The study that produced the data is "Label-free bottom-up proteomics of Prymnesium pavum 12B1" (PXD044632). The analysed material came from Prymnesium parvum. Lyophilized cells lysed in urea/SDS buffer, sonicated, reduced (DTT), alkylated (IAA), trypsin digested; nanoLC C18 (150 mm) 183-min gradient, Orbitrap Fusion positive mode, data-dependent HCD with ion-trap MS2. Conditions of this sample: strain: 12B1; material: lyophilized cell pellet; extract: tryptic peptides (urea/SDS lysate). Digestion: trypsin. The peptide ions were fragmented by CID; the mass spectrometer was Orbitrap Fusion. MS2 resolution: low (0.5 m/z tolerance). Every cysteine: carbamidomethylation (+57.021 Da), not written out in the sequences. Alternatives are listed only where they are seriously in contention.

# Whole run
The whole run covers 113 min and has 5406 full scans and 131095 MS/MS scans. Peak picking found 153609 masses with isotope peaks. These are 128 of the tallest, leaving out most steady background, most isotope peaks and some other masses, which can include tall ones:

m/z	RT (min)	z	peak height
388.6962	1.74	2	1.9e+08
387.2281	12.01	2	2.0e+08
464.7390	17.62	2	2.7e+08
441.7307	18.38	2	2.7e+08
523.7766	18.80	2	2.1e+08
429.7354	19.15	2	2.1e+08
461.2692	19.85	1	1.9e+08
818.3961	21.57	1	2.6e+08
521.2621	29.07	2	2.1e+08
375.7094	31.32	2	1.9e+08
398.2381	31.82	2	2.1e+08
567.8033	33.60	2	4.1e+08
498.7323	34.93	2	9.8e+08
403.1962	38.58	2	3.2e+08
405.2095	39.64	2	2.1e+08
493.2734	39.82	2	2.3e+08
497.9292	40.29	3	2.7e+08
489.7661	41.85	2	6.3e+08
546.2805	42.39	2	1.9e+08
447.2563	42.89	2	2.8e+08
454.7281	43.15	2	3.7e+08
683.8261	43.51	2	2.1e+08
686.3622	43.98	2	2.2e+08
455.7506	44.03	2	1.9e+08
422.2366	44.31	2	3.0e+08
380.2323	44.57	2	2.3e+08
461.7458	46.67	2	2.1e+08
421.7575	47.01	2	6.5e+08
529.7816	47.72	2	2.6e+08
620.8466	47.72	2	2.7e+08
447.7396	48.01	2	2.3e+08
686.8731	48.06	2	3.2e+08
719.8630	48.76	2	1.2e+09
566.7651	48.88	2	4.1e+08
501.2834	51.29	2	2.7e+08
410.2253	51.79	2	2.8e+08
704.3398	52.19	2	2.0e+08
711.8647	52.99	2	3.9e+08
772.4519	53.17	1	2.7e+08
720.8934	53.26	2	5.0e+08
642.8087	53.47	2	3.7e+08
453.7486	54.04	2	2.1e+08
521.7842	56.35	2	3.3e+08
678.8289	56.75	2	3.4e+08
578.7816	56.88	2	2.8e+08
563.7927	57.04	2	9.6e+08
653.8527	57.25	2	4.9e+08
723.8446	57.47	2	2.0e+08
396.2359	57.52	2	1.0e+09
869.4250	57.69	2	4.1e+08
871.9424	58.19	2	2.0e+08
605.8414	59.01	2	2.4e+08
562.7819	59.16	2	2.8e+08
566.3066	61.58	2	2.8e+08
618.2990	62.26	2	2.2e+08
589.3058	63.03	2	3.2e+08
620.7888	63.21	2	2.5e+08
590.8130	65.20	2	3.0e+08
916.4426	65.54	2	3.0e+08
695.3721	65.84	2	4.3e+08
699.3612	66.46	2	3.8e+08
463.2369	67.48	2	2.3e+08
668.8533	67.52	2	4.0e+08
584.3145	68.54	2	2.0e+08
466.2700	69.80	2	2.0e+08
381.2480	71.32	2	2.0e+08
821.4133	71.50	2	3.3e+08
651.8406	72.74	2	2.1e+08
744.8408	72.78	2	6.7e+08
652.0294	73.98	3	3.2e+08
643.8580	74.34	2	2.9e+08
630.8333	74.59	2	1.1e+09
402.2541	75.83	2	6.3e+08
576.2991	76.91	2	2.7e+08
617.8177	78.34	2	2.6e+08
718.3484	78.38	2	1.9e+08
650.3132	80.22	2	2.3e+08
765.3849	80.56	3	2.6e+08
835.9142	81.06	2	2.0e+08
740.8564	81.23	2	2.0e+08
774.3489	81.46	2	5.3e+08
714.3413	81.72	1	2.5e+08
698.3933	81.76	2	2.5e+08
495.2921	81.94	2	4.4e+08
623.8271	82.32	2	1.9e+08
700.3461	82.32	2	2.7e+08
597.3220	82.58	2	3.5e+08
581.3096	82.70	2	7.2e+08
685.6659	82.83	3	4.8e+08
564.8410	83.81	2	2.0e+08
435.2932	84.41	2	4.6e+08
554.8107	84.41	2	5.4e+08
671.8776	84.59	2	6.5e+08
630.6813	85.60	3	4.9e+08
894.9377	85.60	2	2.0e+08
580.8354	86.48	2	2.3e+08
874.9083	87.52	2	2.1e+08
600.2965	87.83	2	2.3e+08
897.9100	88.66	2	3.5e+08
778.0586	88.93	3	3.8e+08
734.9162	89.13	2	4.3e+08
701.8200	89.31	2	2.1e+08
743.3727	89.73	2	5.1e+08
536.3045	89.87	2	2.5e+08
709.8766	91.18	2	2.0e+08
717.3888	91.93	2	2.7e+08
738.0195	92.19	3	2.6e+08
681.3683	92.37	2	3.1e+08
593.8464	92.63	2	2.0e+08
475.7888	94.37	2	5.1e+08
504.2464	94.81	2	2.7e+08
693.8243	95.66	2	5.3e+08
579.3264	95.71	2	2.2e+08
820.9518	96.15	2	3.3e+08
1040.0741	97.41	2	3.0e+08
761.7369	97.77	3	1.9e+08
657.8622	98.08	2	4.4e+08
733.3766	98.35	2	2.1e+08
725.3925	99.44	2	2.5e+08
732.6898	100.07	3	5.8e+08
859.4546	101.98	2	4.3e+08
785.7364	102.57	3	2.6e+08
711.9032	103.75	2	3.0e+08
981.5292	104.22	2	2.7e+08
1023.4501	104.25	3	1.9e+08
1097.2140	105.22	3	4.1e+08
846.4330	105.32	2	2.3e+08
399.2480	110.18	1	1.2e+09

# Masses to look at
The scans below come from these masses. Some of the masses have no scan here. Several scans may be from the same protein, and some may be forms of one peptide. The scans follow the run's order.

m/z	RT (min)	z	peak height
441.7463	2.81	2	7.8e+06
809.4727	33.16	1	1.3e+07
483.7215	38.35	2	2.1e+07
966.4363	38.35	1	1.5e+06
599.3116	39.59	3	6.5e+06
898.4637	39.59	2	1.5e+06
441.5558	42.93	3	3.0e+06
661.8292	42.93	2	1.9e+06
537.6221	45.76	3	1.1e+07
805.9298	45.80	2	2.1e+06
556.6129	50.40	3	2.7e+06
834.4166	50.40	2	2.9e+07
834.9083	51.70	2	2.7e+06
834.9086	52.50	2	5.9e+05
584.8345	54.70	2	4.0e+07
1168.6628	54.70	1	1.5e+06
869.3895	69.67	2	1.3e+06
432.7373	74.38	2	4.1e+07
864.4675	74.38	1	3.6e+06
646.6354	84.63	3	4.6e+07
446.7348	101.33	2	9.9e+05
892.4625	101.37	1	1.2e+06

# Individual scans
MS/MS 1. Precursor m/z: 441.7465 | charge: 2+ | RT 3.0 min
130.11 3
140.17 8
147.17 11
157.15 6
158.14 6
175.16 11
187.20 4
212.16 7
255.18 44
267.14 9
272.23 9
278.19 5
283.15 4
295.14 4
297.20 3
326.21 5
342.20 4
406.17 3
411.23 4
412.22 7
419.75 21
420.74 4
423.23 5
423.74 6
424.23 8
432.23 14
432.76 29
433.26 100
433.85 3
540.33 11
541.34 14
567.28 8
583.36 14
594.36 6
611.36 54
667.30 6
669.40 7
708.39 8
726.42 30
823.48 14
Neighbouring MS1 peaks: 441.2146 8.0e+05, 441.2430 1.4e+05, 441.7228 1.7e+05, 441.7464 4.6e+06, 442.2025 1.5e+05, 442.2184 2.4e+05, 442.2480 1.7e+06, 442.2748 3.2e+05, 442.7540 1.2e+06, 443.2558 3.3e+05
Labelled peaks: 175.16 (y1); 272.23 (y2); 541.34 (y5); 669.40 (y7); 726.42 (y8); 342.20 (b4); 540.33 (b6); 611.36 (b7); 708.39 (b8); 157.15 (y1-H2O); 158.14 (y1-NH3); 255.18 (y2-NH3); 411.23 (a5); 583.36 (a7); 432.76 (p-H2O(2+))
Candidates: {"RGGAPTAPR": 0.99}

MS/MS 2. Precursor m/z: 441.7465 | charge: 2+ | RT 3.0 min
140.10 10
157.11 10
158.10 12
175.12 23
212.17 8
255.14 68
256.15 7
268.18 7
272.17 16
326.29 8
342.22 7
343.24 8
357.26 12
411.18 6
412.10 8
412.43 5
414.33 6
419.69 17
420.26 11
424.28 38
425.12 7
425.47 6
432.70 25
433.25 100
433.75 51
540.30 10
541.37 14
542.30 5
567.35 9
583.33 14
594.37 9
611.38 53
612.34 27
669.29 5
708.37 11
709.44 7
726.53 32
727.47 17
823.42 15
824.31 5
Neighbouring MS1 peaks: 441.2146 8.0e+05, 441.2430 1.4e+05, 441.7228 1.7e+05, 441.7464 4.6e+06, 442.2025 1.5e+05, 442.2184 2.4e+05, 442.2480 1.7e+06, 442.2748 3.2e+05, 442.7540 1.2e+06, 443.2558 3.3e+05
The same precursor as scan 1 and at about the same time. Shared peaks include scan 1's b6, b7, b8, y1, y2, y5, y7 and y8.
Labelled peaks: 175.12 (y1); 272.17 (y2); 343.24 (y3); 541.37 (y5); 612.34 (y6); 669.29 (y7); 726.53 (y8); 342.22 (b4); 540.30 (b6); 611.38 (b7); 708.37 (b8); 157.11 (y1-H2O); 158.10 (y1-NH3); 255.14 (y2-NH3); 411.18 (a5); 583.33 (a7); 594.37 (y6-H2O or b7-NH3); 432.70 (p-H2O(2+)); 542.30 (y5 13C); 727.47 (y8 13C)
Candidates: {"RGGAPTAPR": 0.99}

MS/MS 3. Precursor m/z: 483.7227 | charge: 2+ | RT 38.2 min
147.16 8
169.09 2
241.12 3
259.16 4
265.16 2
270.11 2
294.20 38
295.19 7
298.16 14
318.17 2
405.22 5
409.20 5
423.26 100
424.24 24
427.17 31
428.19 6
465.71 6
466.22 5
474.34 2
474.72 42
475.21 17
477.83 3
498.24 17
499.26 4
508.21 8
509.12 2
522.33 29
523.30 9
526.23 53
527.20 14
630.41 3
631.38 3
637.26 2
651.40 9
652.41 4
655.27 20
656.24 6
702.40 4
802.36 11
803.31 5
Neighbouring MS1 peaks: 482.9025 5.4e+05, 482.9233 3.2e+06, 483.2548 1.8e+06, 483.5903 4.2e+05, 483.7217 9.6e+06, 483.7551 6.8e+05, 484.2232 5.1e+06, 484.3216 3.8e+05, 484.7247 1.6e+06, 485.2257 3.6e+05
Labelled peaks: 147.16 (y1); 294.20 (y2); 423.26 (y3); 522.33 (y4); 651.40 (y5); 405.22 (y3-H2O); 169.09 (b2-H2O); 298.16 (b3-H2O); 427.17 (b4-H2O); 526.23 (b5-H2O); 655.27 (b6-H2O); 802.36 (b7-H2O); 474.72 (p-H2O(2+)); 424.24 (y3 13C); 523.30 (y4 13C); 527.20 (b5-H2O 13C); 652.41 (y5 13C); 656.24 (b6-H2O 13C); 803.31 (b7-H2O 13C)
Candidates: {"EGEEVEFK": 0.99}

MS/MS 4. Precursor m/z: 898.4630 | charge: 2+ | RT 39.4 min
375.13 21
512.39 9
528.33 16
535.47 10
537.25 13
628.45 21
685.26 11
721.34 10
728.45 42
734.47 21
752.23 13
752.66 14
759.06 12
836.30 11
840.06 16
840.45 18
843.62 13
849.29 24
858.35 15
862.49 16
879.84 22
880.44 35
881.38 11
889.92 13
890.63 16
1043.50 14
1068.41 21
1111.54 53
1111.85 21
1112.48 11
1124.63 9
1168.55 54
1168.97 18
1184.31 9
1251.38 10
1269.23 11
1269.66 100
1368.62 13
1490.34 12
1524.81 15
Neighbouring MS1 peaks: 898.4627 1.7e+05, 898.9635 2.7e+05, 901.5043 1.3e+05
Labelled peaks: 528.33 (y5); 728.45 (y7); 843.62 (y8); 1111.54 (y11); 1168.55 (y12); 1269.66 (y13); 1368.62 (y14); 628.45 (b6); 1068.41 (b11); 1524.81 (b16); 685.26 (b7 or y14(2+))
Candidates: {"KAVEVTGPNGDTVQGAPR": 0.90}

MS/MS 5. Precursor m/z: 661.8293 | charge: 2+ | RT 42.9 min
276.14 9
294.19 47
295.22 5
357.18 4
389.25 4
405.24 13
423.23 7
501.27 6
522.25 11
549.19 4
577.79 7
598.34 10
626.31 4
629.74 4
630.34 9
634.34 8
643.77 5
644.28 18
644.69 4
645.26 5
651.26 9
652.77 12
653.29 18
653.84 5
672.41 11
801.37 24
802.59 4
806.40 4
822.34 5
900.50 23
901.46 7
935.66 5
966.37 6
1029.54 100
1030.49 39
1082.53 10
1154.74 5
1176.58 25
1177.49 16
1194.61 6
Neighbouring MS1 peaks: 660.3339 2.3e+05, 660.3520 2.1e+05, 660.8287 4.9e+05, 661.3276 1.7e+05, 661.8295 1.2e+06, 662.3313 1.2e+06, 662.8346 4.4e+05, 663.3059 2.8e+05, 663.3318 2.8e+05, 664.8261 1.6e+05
Relative to scan 3, this peptide measures about 356.21 Da heavier. The peaks in common include scan 3's y2, y3, y4 and y5.
Labelled peaks: 294.19 (y2); 423.23 (y3); 522.25 (y4); 651.26 (y5); 966.37 (y8); 357.18 (b3); 672.41 (b6); 801.37 (b7); 900.50 (b8); 1029.54 (b9); 1176.58 (b10); 276.14 (y2-H2O); 405.24 (y3-H2O); 634.34 (y5-NH3); 652.77 (p-H2O(2+)); 901.46 (b8 13C); 1030.49 (b9 13C); 1177.49 (b10 13C)
Candidates: {"SLREGEEVEFK": 0.99}

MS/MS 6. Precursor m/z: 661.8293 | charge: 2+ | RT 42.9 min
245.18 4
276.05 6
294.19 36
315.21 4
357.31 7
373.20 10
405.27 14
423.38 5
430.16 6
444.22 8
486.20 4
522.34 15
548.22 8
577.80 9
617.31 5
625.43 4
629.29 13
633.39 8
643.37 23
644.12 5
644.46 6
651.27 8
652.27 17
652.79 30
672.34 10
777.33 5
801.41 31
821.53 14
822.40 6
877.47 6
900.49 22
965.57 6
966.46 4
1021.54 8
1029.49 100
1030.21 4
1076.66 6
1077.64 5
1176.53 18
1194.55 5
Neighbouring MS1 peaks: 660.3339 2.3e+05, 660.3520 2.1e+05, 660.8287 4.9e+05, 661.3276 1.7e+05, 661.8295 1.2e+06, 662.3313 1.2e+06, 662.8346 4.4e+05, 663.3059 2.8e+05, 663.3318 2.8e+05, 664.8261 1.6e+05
Same precursor as scan 5 and at about the same time. Recurring here: that scan's b7, b8, b9, b10, y2, y3, y4 and y5.
Labelled peaks: 294.19 (y2); 423.38 (y3); 522.34 (y4); 651.27 (y5); 357.31 (b3); 486.20 (b4); 672.34 (b6); 801.41 (b7); 900.49 (b8); 1029.49 (b9); 1176.53 (b10); 405.27 (y3-H2O); 633.39 (y5-H2O); 652.79 (p-H2O(2+))
Candidates: {"SLREGEEVEFK": 0.99}

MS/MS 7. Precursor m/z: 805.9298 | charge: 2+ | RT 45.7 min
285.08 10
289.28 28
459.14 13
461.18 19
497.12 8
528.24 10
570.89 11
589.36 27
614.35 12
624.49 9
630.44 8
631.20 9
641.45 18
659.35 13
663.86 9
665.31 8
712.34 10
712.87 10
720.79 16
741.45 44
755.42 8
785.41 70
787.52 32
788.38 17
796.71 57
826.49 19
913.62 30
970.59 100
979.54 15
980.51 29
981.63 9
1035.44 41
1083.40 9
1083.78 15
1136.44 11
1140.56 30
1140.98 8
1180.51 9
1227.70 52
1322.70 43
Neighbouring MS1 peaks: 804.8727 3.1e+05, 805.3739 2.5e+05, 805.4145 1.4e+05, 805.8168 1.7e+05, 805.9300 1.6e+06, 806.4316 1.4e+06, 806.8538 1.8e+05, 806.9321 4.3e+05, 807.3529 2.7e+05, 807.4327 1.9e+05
Labelled peaks: 289.28 (y3); 461.18 (y5); 589.36 (y6); 785.41 (y8); 913.62 (y10); 970.59 (y11); 1083.78 (y12); 1140.56 (y13); 570.89 (y13(2+)); 1227.70 (y14); 614.35 (y14(2+)); 663.86 (y15(2+)); 720.79 (y16(2+)); 285.08 (b3); 528.24 (b6); 641.45 (b7); 755.42 (b9); 826.49 (b10); 1322.70 (b15); 624.49 (b7-NH3); 796.71 (p-H2O(2+))
Candidates: {"AVNVSGLGGAPVKGDGGR": 0.99}

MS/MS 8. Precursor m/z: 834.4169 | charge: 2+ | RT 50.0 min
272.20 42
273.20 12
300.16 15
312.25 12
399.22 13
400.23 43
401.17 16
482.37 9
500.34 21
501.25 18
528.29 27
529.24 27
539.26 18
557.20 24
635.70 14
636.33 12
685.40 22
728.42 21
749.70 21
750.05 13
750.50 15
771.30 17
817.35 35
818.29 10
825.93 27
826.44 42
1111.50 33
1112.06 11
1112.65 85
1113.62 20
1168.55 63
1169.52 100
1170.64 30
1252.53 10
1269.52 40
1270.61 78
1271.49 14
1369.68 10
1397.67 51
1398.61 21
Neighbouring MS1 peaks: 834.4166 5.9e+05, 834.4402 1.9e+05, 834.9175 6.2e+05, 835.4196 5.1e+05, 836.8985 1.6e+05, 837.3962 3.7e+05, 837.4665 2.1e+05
Compared with scan 4, this peptide measures about 128.09 Da lighter. Recurring here: that scan's y5, y7, y11, y12 and y13. Moved by the same mass: that scan's b6 to 500.34 (b5 here).
Labelled peaks: 400.23 (y4); 528.29 (y5); 728.42 (y7); 1111.50 (y11); 1168.55 (y12); 1269.52 (y13); 749.70 (y15(2+)); 300.16 (b3); 399.22 (b4); 500.34 (b5); 557.20 (b6); 1252.53 (y13-NH3); 482.37 (b5-H2O); 539.26 (b6-H2O); 636.33 (b7-H2O); 529.24 (a6); 272.20 (y2 or a3); 401.17 (y4 13C)
Candidates: {"AVEVTGPNGDTVQGAPR": 0.99}

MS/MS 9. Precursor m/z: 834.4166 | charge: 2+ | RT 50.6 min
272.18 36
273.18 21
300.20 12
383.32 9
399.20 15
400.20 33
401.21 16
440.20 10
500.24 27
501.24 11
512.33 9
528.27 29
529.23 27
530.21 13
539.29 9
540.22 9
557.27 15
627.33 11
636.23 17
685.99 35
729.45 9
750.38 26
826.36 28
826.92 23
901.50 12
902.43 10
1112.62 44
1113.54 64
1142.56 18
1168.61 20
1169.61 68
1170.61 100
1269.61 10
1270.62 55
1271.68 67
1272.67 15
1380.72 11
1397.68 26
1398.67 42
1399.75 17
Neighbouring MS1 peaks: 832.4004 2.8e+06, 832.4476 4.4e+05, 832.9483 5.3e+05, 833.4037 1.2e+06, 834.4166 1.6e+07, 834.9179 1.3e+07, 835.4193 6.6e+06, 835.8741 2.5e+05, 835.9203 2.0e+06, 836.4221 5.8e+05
Same precursor as scan 8. Shared peaks include that scan's b3, b4, b5, b6, y4, y5, y12 and y13.
Labelled peaks: 400.20 (y4); 528.27 (y5); 627.33 (y6); 1168.61 (y12); 1269.61 (y13); 300.20 (b3); 399.20 (b4); 500.24 (b5); 557.27 (b6); 539.29 (b6-H2O); 540.22 (b6-NH3); 636.23 (b7-H2O); 750.38 (b8-H2O); 272.18 (y2 or a3); 501.24 (b5 13C)
Candidates: {"AVEVTGPNGDTVQGAPR": 0.99}

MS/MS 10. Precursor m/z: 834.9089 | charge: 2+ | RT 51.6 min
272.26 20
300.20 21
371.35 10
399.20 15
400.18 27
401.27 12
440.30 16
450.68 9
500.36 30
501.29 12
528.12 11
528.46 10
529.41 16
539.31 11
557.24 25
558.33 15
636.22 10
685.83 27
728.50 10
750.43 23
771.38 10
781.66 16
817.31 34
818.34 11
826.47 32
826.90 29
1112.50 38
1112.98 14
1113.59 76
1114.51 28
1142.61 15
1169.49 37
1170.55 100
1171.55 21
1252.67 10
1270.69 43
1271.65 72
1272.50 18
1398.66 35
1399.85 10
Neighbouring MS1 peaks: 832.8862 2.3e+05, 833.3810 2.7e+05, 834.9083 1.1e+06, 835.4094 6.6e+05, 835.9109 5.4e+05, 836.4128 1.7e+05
Compared with scan 8, the neutral mass is about 0.98 Da heavier. Shared peaks include that scan's b3, b4, b5, b6, y4, y5 and y7.
Labelled peaks: 400.18 (y4); 528.12 (y5); 728.50 (y7); 450.68 (y9(2+)); 1112.50 (y11); 1169.49 (y12); 1270.69 (y13); 685.83 (y14(2+)); 300.20 (b3); 399.20 (b4); 500.36 (b5); 557.24 (b6); 539.31 (b6-H2O); 371.35 (a4); 529.41 (a6); 272.26 (y2 or a3); 636.22 (b7-H2O or y13(2+)); 1252.67 (b13-NH3 or y13-H2O); 501.29 (b5 13C)
Candidates: {"AVEVTGPN(deam)GDTVQGAPR": 0.90}

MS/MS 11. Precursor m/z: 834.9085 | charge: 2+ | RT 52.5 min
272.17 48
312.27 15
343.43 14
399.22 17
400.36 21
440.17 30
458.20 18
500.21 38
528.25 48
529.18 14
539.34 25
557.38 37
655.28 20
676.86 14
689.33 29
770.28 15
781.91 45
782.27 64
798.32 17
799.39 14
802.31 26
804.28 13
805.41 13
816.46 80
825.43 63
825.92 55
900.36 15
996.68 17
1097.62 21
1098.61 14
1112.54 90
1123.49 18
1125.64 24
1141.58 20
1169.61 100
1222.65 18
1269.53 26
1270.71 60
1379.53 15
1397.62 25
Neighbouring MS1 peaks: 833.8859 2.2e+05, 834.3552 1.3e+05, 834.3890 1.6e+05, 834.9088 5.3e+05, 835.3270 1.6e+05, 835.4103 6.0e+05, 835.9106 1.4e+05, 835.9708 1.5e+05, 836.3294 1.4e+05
The same precursor as scan 10. The peaks in common include scan 10's b4, b5, b6, y4, y5, y11, y12 and y13.
Labelled peaks: 343.43 (y3); 400.36 (y4); 528.25 (y5); 900.36 (y9); 1112.54 (y11); 1169.61 (y12); 1270.71 (y13); 399.22 (b4); 500.21 (b5); 557.38 (b6); 1141.58 (b12); 1269.53 (b13); 1397.62 (b15); 539.34 (b6-H2O); 1123.49 (b12-H2O); 1379.53 (b15-H2O); 798.32 (a9); 272.17 (y2 or a3); 825.92 (p-H2O(2+)); 529.18 (y5 13C)
Candidates: {"AVEVTGPN(deam)GDTVQGAPR": 0.95}

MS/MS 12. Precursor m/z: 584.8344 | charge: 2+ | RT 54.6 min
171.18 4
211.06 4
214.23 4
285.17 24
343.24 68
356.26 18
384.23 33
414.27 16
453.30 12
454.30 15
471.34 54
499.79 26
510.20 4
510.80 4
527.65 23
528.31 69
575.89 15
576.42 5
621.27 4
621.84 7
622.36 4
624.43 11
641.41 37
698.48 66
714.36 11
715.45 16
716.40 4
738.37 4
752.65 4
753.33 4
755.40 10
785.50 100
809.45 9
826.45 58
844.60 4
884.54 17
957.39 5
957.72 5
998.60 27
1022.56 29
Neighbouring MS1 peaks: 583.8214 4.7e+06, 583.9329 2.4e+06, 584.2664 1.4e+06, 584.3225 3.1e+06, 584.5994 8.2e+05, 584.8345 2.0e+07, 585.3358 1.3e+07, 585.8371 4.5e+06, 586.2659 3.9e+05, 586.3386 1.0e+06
Compared with scan 7, this peptide measures about 442.19 Da lighter. Recurring here: that scan's b3, b9 and b10. Moved by the same mass: that scan's y8 to 343.24 (y3 here), y10 to 471.34 (y5 here), y11 to 528.31 (y6 here), y12 to 641.41 (y7 here), y13 to 698.48 (y8 here).
Labelled peaks: 343.24 (y3); 414.27 (y4); 471.34 (y5); 528.31 (y6); 641.41 (y7); 698.48 (y8); 785.50 (y9); 884.54 (y10); 998.60 (y11); 499.79 (y11(2+)); 171.18 (b2); 285.17 (b3); 384.23 (b4); 755.40 (b9); 826.45 (b10); 1022.56 (b12); 510.20 (b6-H2O); 738.37 (b9-NH3); 809.45 (b10-NH3); 356.26 (a4); 453.30 (b5-H2O or y5-H2O); 454.30 (b5-NH3 or y5-NH3); 624.43 (y7-NH3 or b7-NH3); 575.89 (p-H2O(2+))
Candidates: {"AVNVSGLGGAPVK": 0.99}

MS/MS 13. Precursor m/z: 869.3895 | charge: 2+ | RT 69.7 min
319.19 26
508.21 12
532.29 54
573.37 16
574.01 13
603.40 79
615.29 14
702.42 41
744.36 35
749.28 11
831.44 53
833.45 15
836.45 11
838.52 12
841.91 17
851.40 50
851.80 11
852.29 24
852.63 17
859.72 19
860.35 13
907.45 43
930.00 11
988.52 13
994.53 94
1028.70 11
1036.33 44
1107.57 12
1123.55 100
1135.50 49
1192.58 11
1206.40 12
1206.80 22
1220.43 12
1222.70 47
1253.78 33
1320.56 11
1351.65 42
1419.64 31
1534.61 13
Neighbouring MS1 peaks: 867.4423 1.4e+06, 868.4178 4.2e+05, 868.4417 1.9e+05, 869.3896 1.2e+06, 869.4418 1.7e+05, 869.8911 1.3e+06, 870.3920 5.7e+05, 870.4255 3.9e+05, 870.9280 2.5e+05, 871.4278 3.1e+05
Labelled peaks: 319.19 (y3); 532.29 (y5); 603.40 (y6); 702.42 (y7); 831.44 (y8); 994.53 (y9); 1123.55 (y10); 1222.70 (y11); 1351.65 (y12); 615.29 (b6); 744.36 (b7); 907.45 (b8); 1036.33 (b9); 1135.50 (b10); 1206.40 (b11); 1320.56 (b12); 1419.64 (b13); 1534.61 (b14); 860.35 (p-H2O(2+))
Candidates: {"AEGEEVEYEVANVDGK": 0.99}

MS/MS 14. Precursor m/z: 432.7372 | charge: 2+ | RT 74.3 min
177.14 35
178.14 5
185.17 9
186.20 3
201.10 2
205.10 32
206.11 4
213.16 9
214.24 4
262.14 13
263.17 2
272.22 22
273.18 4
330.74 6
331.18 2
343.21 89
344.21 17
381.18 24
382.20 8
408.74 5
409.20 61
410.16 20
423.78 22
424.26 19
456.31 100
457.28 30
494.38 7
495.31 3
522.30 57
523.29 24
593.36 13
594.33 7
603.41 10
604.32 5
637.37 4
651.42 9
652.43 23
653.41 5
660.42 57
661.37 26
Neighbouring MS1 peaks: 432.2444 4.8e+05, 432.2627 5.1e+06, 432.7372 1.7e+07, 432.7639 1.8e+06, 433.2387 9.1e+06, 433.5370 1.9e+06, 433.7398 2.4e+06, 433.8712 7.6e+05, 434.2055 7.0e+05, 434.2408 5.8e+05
Labelled peaks: 272.22 (y2); 343.21 (y3); 456.31 (y4); 603.41 (y5); 660.42 (y6); 330.74 (y6(2+)); 205.10 (b2); 262.14 (b3); 409.20 (b4); 522.30 (b5); 593.36 (b6); 177.14 (a2); 381.18 (a4); 494.38 (a5); 423.78 (p-H2O(2+)); 410.16 (b4 13C); 457.28 (y4 13C); 523.29 (b5 13C); 594.33 (b6 13C); 604.32 (y5 13C); 661.37 (y6 13C)
Candidates: {"GFGFIAPR": 0.99}

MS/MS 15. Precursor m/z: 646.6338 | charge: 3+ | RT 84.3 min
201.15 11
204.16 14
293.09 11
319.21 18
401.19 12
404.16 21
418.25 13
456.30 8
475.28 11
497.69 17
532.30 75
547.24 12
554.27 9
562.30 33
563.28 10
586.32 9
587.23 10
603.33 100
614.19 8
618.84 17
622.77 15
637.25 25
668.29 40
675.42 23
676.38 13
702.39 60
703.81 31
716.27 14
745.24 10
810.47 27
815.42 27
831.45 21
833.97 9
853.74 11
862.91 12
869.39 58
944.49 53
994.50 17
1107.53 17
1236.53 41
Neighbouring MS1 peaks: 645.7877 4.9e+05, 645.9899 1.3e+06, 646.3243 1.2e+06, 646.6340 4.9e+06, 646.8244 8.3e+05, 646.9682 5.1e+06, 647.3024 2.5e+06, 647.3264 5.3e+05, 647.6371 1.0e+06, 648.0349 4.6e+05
Against scan 13, this peptide measures about 200.12 Da heavier. Recurring here: scan 13's y3, y5, y6, y7, y8 and y9. Shifted by that mass: that scan's b6 to 815.42 (b8 here), b7 to 944.49 (b9 here), b8 to 1107.53 (b10 here), b9 to 1236.53 (b11 here).
Labelled peaks: 204.16 (y2); 319.21 (y3); 418.25 (y4); 532.30 (y5); 603.33 (y6); 702.39 (y7); 831.45 (y8); 994.50 (y9); 497.69 (y9(2+)); 562.30 (y10(2+)); 833.97 (y15(2+)); 869.39 (y16(2+)); 201.15 (b2); 401.19 (b4); 587.23 (b6); 716.27 (b7); 815.42 (b8); 944.49 (b9); 1107.53 (b10); 554.27 (b10(2+)); 1236.53 (b11); 618.84 (b11(2+)); 668.29 (b12(2+)); 703.81 (b13(2+)); 810.47 (b15(2+)); 586.32 (y6-NH3)
Candidates: {"SLAEGEEVEYEVANVDGK": 0.99}

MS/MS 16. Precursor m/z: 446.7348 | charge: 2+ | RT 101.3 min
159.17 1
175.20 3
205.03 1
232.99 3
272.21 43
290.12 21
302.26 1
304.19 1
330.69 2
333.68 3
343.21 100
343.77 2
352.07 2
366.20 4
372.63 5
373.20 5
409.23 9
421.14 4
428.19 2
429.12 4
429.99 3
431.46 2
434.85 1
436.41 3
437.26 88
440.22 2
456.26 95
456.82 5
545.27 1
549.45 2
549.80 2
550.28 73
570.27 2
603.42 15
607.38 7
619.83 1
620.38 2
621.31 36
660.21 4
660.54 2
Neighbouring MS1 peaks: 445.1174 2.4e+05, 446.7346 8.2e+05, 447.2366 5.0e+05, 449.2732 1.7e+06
Against scan 14, this peptide measures about 28.00 Da heavier. Shared peaks include scan 14's y2, y3, y4, y5 and y6(2+). Shifted by that mass: that scan's b2 to 232.99, b3 to 290.12, b4 to 437.26, b5 to 550.28, b6 to 621.31.
Labelled peaks: 175.20 (y1); 272.21 (y2); 343.21 (y3); 456.26 (y4); 603.42 (y5); 330.69 (y6(2+)); 232.99 (b2); 290.12 (b3); 437.26 (b4); 550.28 (b5); 621.31 (b6); 409.23 (a4)
Candidates: {"(fo)-GFGFIAPR": 0.90}

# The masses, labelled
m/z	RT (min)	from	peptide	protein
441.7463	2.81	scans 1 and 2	RGGAPTAPR	CSD domain-containing protein (A0AB34J5C2)
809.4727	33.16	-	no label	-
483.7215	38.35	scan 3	EGEEVEFK	CSD domain-containing protein (A0AB34J5C2)
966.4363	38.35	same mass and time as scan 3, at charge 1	EGEEVEFK	CSD domain-containing protein (A0AB34J5C2)
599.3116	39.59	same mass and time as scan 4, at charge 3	KAVEVTGPNGDTVQGAPR	CSD domain-containing protein (A0AB34J5C2)
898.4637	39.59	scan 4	KAVEVTGPNGDTVQGAPR	CSD domain-containing protein (A0AB34J5C2)
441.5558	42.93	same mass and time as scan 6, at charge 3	SLREGEEVEFK	CSD domain-containing protein (A0AB34J5C2)
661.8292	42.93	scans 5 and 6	SLREGEEVEFK	CSD domain-containing protein (A0AB34J5C2)
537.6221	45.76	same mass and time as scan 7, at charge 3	AVNVSGLGGAPVKGDGGR	CSD domain-containing protein (A0AB34J5C2)
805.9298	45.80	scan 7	AVNVSGLGGAPVKGDGGR	CSD domain-containing protein (A0AB34J5C2)
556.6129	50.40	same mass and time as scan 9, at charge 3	AVEVTGPNGDTVQGAPR	CSD domain-containing protein (A0AB34J5C2)
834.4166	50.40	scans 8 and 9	AVEVTGPNGDTVQGAPR	CSD domain-containing protein (A0AB34J5C2)
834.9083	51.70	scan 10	AVEVTGPN(deam)GDTVQGAPR	CSD domain-containing protein (A0AB34J5C2)
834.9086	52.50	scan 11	AVEVTGPN(deam)GDTVQGAPR	CSD domain-containing protein (A0AB34J5C2)
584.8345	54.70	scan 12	AVNVSGLGGAPVK	CSD domain-containing protein (A0AB34J5C2)
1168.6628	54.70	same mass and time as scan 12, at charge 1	AVNVSGLGGAPVK	CSD domain-containing protein (A0AB34J5C2)
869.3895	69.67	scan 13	AEGEEVEYEVANVDGK	CSD domain-containing protein (A0AB34J5C2)
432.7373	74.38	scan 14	GFGFIAPR	CSD domain-containing protein (A0AB34J5C2)
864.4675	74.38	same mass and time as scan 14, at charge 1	GFGFIAPR	CSD domain-containing protein (A0AB34J5C2)
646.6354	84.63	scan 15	SLAEGEEVEYEVANVDGK	CSD domain-containing protein (A0AB34J5C2)
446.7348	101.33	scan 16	(fo)-GFGFIAPR	CSD domain-containing protein (A0AB34J5C2)
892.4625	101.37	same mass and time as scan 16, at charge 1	(fo)-GFGFIAPR	CSD domain-containing protein (A0AB34J5C2)

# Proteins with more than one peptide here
- Scans 1, 2, 3, 4, 5, 6, 7, 8, 9, 10, 11, 12, 13, 14, 15 and 16: 10 peptides of CSD domain-containing protein (AB1Y20_005265, A0AB34J5C2). These scans cover residues 44-61, 64-90, 115-122, 142-152 and 161-178 of its 190 residues.